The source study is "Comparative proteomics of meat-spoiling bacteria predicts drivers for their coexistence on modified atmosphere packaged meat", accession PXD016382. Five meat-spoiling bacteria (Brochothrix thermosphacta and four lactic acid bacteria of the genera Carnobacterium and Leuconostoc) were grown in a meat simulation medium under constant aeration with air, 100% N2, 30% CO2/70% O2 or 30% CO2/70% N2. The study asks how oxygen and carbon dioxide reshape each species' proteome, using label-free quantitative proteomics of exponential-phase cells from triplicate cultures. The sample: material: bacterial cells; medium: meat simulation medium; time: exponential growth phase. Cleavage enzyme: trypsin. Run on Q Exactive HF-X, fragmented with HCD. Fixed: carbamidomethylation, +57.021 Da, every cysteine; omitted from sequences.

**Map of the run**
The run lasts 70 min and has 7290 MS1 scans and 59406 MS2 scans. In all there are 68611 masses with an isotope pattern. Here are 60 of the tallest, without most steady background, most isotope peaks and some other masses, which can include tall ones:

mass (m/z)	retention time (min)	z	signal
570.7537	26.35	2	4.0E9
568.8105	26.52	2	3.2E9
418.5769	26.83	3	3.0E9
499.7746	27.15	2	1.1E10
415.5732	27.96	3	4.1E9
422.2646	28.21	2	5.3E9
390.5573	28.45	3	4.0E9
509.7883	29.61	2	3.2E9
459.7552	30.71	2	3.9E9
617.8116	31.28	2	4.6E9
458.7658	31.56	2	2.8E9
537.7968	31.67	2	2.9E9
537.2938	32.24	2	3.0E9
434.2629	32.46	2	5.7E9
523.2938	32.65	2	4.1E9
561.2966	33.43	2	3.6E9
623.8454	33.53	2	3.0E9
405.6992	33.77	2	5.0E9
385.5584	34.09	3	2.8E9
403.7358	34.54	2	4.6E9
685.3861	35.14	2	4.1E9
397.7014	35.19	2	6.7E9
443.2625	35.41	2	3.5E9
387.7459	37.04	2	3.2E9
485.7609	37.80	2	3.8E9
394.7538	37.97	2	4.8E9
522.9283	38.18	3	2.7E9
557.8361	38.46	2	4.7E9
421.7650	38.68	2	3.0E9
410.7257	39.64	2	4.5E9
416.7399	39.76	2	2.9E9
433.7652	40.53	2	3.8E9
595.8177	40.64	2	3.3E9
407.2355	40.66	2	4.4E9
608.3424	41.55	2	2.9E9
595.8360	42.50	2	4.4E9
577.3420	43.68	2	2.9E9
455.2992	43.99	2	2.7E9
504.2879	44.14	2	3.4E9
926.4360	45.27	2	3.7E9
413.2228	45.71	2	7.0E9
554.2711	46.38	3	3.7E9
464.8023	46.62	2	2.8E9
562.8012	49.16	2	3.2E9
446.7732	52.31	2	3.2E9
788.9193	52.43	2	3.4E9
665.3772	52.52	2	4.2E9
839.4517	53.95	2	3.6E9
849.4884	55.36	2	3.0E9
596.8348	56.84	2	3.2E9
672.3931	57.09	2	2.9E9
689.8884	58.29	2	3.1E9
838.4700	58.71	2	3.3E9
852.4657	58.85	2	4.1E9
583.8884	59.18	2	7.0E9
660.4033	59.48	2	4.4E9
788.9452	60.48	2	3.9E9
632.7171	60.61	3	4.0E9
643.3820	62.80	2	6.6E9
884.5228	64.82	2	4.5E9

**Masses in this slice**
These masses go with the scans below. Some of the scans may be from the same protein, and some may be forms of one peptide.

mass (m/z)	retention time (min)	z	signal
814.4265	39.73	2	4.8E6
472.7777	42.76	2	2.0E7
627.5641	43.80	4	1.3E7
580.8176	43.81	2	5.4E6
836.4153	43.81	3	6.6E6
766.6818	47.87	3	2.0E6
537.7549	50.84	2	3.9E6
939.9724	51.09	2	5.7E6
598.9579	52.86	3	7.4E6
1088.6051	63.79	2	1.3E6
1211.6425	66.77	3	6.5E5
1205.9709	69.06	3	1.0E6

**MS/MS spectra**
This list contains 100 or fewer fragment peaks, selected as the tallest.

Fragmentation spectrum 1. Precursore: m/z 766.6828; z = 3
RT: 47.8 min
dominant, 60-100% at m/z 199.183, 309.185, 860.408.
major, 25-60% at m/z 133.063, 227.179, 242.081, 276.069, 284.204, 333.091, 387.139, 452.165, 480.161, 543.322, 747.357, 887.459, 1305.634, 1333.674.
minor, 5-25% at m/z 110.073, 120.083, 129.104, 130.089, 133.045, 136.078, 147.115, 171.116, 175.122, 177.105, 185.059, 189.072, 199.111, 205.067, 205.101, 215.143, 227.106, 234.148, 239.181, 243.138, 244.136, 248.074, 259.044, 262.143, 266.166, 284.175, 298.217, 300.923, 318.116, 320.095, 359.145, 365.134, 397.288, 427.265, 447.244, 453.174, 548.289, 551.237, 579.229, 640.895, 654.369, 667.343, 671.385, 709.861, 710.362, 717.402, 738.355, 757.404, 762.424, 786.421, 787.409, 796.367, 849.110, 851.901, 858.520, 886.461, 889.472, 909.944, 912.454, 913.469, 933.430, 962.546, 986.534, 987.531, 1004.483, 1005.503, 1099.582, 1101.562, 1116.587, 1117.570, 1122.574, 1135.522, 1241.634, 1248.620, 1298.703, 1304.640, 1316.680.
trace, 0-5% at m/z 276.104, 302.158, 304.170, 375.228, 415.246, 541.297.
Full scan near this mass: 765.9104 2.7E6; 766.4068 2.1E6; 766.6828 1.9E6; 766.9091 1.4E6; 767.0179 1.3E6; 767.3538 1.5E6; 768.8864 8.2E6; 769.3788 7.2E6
Assignments:
110.07,immonium H
120.08,immonium F
129.10,y(1)-H2O
130.09,y(1)-NH3
133.05,immonium C(cam)
136.08,immonium Y
147.12,y(1)
248.07,a(2)
266.17,y(2)-H2O
276.07,b(2)
284.18,y(2)
304.17,GFV internal
333.09,b(3)
365.13,CGF internal
387.14,PEC internal
447.24,y(3)
452.17,a(4)
480.16,b(4)
548.29,y(4)
551.24,a(5)
579.23,b(5)
667.34,y(11)++
738.36,y(12)-H2O++
747.36,y(12)++
762.42,y(6)
851.90,y(14)-NH3++
860.41,y(14)++
909.94,y(15)++
962.55,y(8)
1122.57,y(9)
1333.67,y(11)
Peptide: DCGFVPECPNCSITLTYHK
Match probability: 0.99

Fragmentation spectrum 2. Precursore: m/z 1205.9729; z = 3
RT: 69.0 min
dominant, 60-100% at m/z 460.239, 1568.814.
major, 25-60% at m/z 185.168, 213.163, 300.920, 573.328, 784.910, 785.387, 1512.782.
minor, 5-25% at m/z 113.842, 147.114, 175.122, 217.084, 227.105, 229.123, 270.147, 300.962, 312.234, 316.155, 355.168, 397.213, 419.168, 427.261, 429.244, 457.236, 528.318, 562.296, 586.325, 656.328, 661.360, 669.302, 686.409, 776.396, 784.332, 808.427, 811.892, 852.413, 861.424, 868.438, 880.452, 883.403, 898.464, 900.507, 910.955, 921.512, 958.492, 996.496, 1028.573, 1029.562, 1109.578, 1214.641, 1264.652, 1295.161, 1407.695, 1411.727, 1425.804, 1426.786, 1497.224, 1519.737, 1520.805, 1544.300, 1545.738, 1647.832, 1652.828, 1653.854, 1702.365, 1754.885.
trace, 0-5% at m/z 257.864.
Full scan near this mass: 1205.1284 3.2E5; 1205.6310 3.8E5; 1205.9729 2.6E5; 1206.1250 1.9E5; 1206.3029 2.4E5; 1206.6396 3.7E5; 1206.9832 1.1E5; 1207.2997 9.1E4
Assignments:
175.12,y(1)
185.17,a(2)
213.16,b(2)
217.08,DT internal
227.11,PE internal
270.15,TPA internal
312.23,b(3)
316.16,VDT internal
355.17,PEQ internal
427.26,b(4)
460.24,y(4)
528.32,b(5)
573.33,y(5)
686.41,y(6)
776.40,y(13)-NH3++
784.91,y(13)++
900.51,y(8)
910.96,b(16)++
958.49,b(17)-H2O++
1028.57,y(9)
1214.64,y(10)
1512.78,b(26)-H2O++
1544.30,y(26)++
1568.81,y(13)
Peptide: VIVDTPAMTVDRPFDYLIPEQWQDVILPGMR with an M+1 precursor
Match probability: 0.90

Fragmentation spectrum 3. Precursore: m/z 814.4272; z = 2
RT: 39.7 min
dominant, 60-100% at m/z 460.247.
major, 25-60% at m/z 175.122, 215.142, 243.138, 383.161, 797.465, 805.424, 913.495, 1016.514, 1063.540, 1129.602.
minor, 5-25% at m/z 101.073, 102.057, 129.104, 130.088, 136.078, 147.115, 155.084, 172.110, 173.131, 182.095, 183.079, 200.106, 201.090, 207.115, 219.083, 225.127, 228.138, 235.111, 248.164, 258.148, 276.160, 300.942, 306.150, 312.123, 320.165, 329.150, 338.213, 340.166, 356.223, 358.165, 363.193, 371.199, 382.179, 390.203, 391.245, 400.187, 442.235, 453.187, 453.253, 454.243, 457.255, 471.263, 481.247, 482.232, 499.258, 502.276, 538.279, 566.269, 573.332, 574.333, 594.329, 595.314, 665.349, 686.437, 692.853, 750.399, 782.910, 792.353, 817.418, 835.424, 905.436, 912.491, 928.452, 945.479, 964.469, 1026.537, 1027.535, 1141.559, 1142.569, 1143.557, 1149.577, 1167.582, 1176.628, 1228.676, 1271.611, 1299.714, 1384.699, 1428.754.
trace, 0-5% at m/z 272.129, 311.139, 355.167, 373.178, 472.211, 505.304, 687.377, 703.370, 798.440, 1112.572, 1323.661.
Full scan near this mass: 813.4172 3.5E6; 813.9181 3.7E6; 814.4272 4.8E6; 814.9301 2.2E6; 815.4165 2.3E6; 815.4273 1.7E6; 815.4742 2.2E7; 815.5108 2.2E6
Assignments:
101.07,a(1)
102.06,immonium E
129.10,y(1)-H2O
130.09,y(1)-NH3
147.12,y(1)
172.11,a(2)
182.10,b(2)-H2O
183.08,b(2)-NH3
200.11,b(2)
258.15,y(2)-H2O
272.13,AEA internal
276.16,y(2)
311.14,b(3)-H2O
312.12,b(3)-NH3
329.15,b(3)
371.20,AEAV internal
373.18,y(3)-NH3
382.18,b(4)-H2O
383.16,b(4)-NH3
390.20,y(3)
400.19,b(4)
471.26,a(5)
481.25,b(5)-H2O
482.23,b(5)-NH3
499.26,b(5)
574.33,y(5)
594.33,b(6)-H2O
595.31,b(6)-NH3
703.37,y(6)
750.40,y(14)++
805.42,precursor-H2O++
817.42,y(7)
928.45,y(8)-NH3
945.48,y(8)
1016.51,y(9)
1112.57,y(10)-NH3
1129.60,y(10)
1228.68,y(11)
1299.71,y(12)
1428.75,y(13)
Peptide: QAEAVIAQNELANEK
Match probability: 0.99

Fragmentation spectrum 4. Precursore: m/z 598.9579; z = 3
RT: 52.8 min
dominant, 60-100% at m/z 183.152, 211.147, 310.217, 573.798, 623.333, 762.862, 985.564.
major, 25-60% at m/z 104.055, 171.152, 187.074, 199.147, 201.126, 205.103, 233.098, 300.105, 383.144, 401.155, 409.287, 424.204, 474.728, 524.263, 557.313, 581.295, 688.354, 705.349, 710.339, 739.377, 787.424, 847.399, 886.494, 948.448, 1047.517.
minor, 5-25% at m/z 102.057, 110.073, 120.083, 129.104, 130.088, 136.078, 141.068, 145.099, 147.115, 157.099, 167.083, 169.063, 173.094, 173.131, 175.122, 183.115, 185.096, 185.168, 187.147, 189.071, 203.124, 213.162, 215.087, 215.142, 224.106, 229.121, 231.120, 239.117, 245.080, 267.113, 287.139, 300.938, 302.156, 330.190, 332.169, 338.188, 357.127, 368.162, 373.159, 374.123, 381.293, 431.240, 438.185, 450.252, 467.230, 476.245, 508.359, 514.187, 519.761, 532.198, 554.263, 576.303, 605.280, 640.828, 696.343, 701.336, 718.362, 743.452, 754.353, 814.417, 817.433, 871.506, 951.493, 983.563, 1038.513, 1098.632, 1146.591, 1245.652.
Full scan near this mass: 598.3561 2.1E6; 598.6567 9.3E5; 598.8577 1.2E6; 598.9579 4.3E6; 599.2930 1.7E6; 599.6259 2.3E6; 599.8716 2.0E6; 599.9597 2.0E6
Assignments:
102.06,a(1)
104.06,immonium M
110.07,immonium H
120.08,immonium F
169.06,b(2)-H2O
175.12,y(1)
187.07,b(2)
300.11,b(3)-H2O
330.19,MVV internal
332.17,TMV internal
338.19,VTH internal
368.16,THE internal
401.16,b(4)-H2O
424.20,y(7)++
431.24,TMVV internal
450.25,y(4)
467.23,VTHE internal
474.73,y(8)++
524.26,y(9)++
532.20,b(5)-H2O
573.80,y(10)++
581.30,y(5)
623.33,y(11)++
710.34,y(6)
739.38,y(13)++
847.40,y(7)
1047.52,y(9)
1146.59,y(10)
1245.65,y(11)
Peptide: EGMTMVVVTHEMGFAR
Match probability: 0.99

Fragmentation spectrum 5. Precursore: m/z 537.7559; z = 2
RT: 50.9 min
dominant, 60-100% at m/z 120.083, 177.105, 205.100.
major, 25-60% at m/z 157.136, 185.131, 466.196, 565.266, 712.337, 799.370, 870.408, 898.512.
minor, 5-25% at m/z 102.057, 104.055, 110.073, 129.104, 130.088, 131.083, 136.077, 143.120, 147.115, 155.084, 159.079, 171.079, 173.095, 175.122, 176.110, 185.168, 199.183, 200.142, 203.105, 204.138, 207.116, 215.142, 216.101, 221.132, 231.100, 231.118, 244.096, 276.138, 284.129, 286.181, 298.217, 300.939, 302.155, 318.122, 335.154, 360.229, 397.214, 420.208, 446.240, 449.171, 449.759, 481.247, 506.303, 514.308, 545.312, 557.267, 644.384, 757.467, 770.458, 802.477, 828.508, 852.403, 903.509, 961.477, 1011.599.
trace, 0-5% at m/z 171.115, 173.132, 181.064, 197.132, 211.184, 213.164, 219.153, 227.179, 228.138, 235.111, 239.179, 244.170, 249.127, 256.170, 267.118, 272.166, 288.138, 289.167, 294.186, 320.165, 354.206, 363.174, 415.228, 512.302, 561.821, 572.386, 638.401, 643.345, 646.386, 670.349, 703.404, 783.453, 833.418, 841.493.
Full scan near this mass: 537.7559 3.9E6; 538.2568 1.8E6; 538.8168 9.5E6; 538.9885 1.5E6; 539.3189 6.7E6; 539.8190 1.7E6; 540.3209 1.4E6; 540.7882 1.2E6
Assignments:
104.06,immonium M
120.08,immonium F
131.08,AS-CO internal
159.08,AS internal
175.12,y(1)
177.11,a(2)
205.10,b(2)
207.12,SF-CO internal
231.12,VM internal
235.11,SF internal
276.14,b(3)
335.15,y(2)
363.17,b(4)
449.17,y(3)-NH3
466.20,y(3)
565.27,y(4)
712.34,y(5)
799.37,y(6)
852.40,y(7)-H2O
870.41,y(7)
Peptide: GFASFVMCR
Match probability: 0.99

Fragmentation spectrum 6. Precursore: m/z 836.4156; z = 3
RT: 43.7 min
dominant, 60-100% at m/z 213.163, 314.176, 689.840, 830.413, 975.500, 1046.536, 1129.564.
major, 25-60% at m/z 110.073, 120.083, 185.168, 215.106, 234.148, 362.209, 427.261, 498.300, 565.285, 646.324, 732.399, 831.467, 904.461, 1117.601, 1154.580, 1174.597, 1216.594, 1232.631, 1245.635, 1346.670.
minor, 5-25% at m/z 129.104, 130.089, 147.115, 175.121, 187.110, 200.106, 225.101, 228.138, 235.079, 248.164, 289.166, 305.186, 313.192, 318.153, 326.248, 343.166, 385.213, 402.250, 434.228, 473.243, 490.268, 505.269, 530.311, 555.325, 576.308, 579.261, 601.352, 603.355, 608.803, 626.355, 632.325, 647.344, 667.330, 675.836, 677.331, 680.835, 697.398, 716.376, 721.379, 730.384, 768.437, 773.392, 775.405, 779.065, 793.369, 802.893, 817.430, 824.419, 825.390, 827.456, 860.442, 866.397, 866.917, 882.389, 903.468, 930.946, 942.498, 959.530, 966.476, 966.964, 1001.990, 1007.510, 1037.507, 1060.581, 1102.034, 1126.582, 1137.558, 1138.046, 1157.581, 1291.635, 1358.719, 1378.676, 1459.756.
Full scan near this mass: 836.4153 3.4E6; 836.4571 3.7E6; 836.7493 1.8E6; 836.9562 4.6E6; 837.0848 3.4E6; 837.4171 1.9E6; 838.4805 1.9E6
Assignments:
110.07,immonium H
120.08,immonium F
129.10,y(1)-H2O
130.09,y(1)-NH3
147.12,y(1)
234.15,y(2)
305.19,y(3)
343.17,AAAE internal
434.23,y(4)
505.27,y(5)
565.29,y(11)++
576.31,y(6)
579.26,b(5)
608.80,y(12)++
646.32,b(11)++
647.34,y(7)
677.33,y(13)++
680.84,b(12)-H2O++
689.84,b(12)++
775.41,y(8)
779.07,y(21)+++
802.89,b(14)++
830.41,precursor-H2O+++
860.44,b(8)
866.92,b(15)++
903.47,y(9)
930.95,b(16)++
966.48,b(17)++
1001.99,b(18)++
1007.51,b(9)
1037.51,b(19)++
1102.03,b(20)++
1126.58,a(10)
1129.56,y(11)
1137.56,b(10)-NH3
1154.58,b(10)
1216.59,y(12)
1291.64,b(11)
1378.68,b(12)
Peptide: GDSYRPAIFFHSPEQQAAAEASK
Match probability: 0.99
Likely co-fragmented peptide: DVVIAQAASTDAQINR/2 at m/z 836.45, with y(1) 175.12, b(2) 215.11, y(2) 289.17, b(3) 314.18, y(3) 402.25, b(4) 427.26, b(5) 498.30, y(4) 530.31, y(5) 601.35, b(7) 697.40, y(6) 716.38, b(8) 768.44, y(7) 817.43, y(8) 904.46, y(9) 975.50, y(10) 1046.54, y(11) 1174.60, y(12) 1245.64, y(13) 1358.72

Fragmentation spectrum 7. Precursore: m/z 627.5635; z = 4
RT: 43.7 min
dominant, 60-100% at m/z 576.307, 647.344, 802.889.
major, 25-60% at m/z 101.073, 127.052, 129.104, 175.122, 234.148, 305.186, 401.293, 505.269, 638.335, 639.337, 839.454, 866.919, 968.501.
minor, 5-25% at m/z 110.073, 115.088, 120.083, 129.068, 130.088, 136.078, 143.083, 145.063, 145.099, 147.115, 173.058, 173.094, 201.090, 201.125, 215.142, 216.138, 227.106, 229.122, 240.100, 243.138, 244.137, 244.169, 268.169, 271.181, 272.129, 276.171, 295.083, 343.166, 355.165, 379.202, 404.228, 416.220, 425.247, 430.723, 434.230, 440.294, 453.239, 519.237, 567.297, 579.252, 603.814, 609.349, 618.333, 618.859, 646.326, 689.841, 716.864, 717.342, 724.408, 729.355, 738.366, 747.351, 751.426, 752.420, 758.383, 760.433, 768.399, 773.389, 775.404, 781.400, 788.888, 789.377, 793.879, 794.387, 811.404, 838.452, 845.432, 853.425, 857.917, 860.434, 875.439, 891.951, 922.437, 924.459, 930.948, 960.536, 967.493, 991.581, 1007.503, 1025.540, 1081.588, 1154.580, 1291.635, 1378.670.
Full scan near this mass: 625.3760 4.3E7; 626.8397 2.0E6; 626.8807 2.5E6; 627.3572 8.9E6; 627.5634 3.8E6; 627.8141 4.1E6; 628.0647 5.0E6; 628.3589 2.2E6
Same neutral mass as scan 6, at another charge and at about the same time. Shared peaks include that scan's y(1), y(2), y(3), y(4), y(5), y(6), y(7) and y(8).
Assignments:
101.07,immonium Q
110.07,immonium H
115.09,AA-CO internal
120.08,immonium F
129.10,y(1)-H2O
130.09,y(1)-NH3
136.08,immonium Y
143.08,AA internal
145.06,a(2)
147.12,y(1)
173.06,b(2)
201.09,AE internal
216.14,y(2)-H2O
227.11,PE internal
234.15,y(2)
272.13,AAE internal
305.19,y(3)
343.17,AAAE internal
355.17,PEQ internal
379.20,y(8)-H2O++
416.22,y(4)-H2O
430.72,b(8)++
434.23,y(4)
505.27,y(5)
576.31,y(6)
646.33,b(11)++
647.34,y(7)
689.84,b(12)++
729.36,b(13)-H2O++
738.37,b(13)++
747.35,b(7)
758.38,y(8)-NH3
775.40,y(8)
793.88,b(14)-H2O++
794.39,b(14)-H2O++ M+1
802.89,b(14)++
857.92,b(15)-H2O++
860.43,b(8)
866.92,b(15)++
922.44,b(16)-NH3++
930.95,b(16)++
1007.50,b(9)
1154.58,b(10)
1291.64,b(11)
1378.67,b(12)
Peptide: GDSYRPAIFFHSPEQQAAAEASK
Match probability: 0.99
Likely co-fragmented peptide: ATLESLAYQTR/2 at m/z 626.84, with b(2) 173.09, y(1) 175.12, y(2) 276.17, y(3) 404.23, y(4) 567.30, y(5) 638.34, y(7) 838.45, y(8) 967.49

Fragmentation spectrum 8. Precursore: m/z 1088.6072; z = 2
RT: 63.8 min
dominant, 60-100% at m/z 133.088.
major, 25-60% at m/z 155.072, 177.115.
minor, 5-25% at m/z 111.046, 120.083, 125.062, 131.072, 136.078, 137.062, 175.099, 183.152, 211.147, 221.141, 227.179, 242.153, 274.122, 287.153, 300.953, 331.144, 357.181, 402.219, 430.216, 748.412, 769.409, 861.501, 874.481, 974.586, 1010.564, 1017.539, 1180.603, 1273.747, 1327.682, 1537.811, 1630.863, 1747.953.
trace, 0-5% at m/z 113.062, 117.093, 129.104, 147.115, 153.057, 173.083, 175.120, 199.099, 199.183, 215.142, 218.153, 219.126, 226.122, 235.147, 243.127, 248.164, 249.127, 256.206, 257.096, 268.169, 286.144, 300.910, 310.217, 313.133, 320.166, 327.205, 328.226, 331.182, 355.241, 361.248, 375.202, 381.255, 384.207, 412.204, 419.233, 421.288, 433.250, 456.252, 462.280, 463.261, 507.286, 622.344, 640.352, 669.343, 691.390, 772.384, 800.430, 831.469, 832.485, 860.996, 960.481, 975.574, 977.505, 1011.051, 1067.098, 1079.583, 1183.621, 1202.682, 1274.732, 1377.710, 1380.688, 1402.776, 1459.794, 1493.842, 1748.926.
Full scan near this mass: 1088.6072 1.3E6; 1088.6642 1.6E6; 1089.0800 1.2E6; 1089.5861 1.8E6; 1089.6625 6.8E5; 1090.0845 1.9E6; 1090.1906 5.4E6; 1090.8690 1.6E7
Assignments:
120.08,immonium F
129.10,y(1)-H2O
147.12,y(1)
199.18,a(2)
218.15,y(2)
227.18,b(2)
310.22,b(3)-H2O
328.23,b(3)
381.26,b(4)-H2O
462.28,y(4)
691.39,y(6)
748.41,y(7)
861.50,y(8)
974.59,y(9)
1079.58,precursor-H2O++
1202.68,y(11)
1273.75,y(12)
1402.78,y(13)
1459.79,y(14)
1630.86,y(16)
Peptide: LLTAFGNGEADILLGTQMIAK
Match probability: 0.90

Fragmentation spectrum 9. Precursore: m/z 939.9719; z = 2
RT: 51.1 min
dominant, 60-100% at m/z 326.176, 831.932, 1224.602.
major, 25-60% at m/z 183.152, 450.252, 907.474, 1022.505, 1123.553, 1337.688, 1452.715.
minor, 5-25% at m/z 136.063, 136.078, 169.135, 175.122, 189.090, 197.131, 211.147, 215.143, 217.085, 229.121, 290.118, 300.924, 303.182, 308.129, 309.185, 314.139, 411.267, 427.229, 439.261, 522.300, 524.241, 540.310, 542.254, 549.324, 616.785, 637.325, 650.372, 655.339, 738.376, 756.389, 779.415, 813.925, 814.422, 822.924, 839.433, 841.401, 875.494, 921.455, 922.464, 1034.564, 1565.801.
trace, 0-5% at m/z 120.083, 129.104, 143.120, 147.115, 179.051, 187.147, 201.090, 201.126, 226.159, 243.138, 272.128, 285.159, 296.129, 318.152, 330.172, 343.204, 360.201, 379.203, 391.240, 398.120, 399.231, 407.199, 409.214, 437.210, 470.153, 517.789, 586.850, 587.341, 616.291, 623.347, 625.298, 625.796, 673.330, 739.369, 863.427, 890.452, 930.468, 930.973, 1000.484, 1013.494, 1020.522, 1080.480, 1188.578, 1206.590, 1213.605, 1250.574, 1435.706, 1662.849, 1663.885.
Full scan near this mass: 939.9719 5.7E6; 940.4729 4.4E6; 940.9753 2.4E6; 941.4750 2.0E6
Assignments:
120.08,immonium F
175.12,y(1)
183.15,PL-CO internal
187.15,LT-CO internal
189.09,a(2)
197.13,LT-H2O internal
201.13,TV internal
211.15,PL internal
215.14,LT internal
217.09,b(2)
229.12,LD internal
296.13,b(3)-H2O
303.18,y(2)
314.14,b(3)
326.18,PLD internal
330.17,DLT internal
399.23,a(4)
409.21,b(4)-H2O
427.23,b(4)
439.26,PLDL internal
450.25,y(3)
524.24,b(5)-H2O
540.31,PLDLT internal
542.25,b(5)
549.32,y(4)
637.33,b(6)-H2O
650.37,y(5)
655.34,b(6)
738.38,b(7)-H2O
756.39,b(7)
779.42,y(6)
822.92,y(14)-H2O++
831.93,y(14)++
839.43,b(8)-H2O
890.45,y(7)-NH3
907.47,y(7)
930.97,precursor-H2O++
1022.51,y(8)
1123.55,y(9)
1206.59,y(10)-H2O
1224.60,y(10)
1337.69,y(11)
1452.72,y(12)
1565.80,y(13)
1662.85,y(14)
Peptide: SEPLDLTTDQETVFQR
Match probability: 0.99

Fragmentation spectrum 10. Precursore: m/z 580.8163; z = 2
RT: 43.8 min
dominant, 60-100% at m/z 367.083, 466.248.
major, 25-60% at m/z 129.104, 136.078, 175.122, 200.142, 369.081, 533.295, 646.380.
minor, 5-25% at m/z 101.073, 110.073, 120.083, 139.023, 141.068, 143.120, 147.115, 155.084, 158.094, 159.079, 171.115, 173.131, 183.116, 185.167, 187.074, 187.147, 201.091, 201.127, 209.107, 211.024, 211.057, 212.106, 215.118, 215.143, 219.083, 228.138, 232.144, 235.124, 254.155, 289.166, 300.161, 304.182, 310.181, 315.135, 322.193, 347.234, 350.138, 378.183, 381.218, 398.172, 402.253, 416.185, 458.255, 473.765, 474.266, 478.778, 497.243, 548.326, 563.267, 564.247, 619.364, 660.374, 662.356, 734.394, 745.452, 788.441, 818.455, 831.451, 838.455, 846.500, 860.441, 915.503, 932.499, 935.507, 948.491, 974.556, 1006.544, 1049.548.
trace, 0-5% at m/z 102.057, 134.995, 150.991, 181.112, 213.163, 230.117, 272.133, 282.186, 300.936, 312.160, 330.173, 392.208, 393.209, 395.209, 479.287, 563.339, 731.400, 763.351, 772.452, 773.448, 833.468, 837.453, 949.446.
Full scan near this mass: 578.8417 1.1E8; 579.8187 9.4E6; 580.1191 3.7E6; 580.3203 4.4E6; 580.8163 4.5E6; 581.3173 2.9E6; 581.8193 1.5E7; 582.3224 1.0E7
Assignments:
101.07,immonium Q
102.06,immonium E
158.09,y(1)-NH3
159.08,a(2)
175.12,y(1)
187.07,b(2)
289.17,y(2)
315.14,b(3)
398.17,b(4)-H2O
402.25,y(3)
416.19,b(4)
478.78,y(8)-H2O++
497.24,b(5)-H2O
533.30,y(4)
646.38,y(5)
745.45,y(6)
846.50,y(7)
974.56,y(8)
Peptide: GEQTVLMLNR
Match probability: 0.99

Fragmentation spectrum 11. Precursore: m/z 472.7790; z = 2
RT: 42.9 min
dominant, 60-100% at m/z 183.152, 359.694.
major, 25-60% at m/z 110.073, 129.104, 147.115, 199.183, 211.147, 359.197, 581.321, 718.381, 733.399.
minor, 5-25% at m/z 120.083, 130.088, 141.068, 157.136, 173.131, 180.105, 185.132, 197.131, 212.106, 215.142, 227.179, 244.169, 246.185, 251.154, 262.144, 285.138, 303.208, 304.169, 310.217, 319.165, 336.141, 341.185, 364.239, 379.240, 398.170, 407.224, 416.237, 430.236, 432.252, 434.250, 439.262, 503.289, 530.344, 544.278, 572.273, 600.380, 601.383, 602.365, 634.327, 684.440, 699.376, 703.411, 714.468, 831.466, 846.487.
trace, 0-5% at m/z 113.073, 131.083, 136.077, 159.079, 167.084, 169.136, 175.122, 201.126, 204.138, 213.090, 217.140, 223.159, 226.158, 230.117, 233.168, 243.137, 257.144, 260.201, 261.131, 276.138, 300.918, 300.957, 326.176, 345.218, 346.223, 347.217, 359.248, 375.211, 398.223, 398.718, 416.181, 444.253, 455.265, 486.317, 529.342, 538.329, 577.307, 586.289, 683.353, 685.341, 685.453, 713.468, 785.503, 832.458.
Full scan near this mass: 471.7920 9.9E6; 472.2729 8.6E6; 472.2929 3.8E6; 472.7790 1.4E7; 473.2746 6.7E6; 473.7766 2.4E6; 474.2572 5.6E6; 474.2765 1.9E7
Assignments:
110.07,immonium H
120.08,immonium F
129.10,y(1)-H2O
130.09,y(1)-NH3
147.12,y(1)
199.18,a(2)
227.18,b(2)
246.19,y(2)
303.21,y(3)
336.14,FMG internal
341.19,b(6)-H2O++
359.69,y(6)++
364.24,b(3)
398.22,LHF internal
416.18,HFM internal
416.24,y(7)++
434.25,y(4)
581.32,y(5)
699.38,b(6)
718.38,y(6)
831.47,y(7)
Peptide: ILHFMGVK
Match probability: 0.99
Likely co-fragmented peptide: GTALAALTPK/2 at m/z 471.79, with b(2) 159.08, b(3) 230.12, y(2) 244.17, y(3) 345.22, y(5) 529.34, y(6) 600.38, y(7) 713.47

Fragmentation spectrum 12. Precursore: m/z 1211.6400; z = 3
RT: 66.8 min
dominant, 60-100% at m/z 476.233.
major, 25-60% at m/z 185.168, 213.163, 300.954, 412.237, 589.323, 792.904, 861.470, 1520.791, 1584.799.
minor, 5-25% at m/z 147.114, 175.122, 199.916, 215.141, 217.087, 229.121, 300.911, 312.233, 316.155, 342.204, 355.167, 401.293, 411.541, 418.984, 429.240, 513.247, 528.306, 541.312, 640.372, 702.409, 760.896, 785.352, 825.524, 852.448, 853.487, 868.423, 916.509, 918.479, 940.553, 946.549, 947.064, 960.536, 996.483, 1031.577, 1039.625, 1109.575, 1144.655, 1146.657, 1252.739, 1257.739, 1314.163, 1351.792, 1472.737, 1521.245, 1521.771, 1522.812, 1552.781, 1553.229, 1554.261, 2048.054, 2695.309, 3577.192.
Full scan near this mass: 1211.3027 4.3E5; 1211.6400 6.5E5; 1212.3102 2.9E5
Assignments:
175.12,y(1)
185.17,a(2)
213.16,b(2)
312.23,b(3)
316.16,VDT internal
355.17,PEQ internal
412.24,y(4)-CH4SO
429.24,IVDT internal
476.23,y(4)
528.31,b(5)
589.32,y(5)
702.41,y(6)
792.90,y(13)++
916.51,y(8)
1109.58,y(18)-H2O++
1521.77,b(26)++
1584.80,y(13)
Peptide: VIVDTPAMTVDRPFDYLIPEQWQDVILPGM[Oxidation]R with an M+2 precursor
Match probability: 0.60
Lower-ranked matches: VIVDTPAMTVDRPFDYLIPEQWQDVILP[Oxidation]GMR with an M+2 precursor, probability 0.30
These differ only in where the modification sits.

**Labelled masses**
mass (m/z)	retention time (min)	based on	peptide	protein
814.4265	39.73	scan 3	QAEAVIAQNELANEK	DUF1617 domain-containing protein (A0A1D2LTP6)
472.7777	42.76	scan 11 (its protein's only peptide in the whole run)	ILHFMGVK	LrgB family protein (A0A1D2LGW7) (rests on one peptide)
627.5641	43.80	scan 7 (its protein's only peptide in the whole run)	GDSYRPAIFFHSPEQQAAAEASK	msrA (rests on one peptide)
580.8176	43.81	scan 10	GEQTVLMLNR	priA
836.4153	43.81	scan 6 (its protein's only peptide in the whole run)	GDSYRPAIFFHSPEQQAAAEASK	msrA (rests on one peptide)
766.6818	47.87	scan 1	DCGFVPECPNCSITLTYHK	priA
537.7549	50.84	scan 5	GFASFVMCR	priA
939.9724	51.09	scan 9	SEPLDLTTDQETVFQR	priA
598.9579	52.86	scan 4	EGMTMVVVTHEMGFAR	artR
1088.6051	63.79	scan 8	LLTAFGNGEADILLGTQMIAK	priA
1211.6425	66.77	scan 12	VIVDTPAMTVDRPFDYLIPEQWQDVILPGM[Oxidation]R with an M+2 precursor (site uncertain)	priA
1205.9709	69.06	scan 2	VIVDTPAMTVDRPFDYLIPEQWQDVILPGMR with an M+1 precursor	priA

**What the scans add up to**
- Scans 1, 2, 5, 8, 9, 10 and 12: 6 peptides of Replication restart protein PriA (priA, A0A1D2LDI7). These scans cover residues 7-37, 261-276, 490-499, 501-528 and 596-616 of its 802 residues.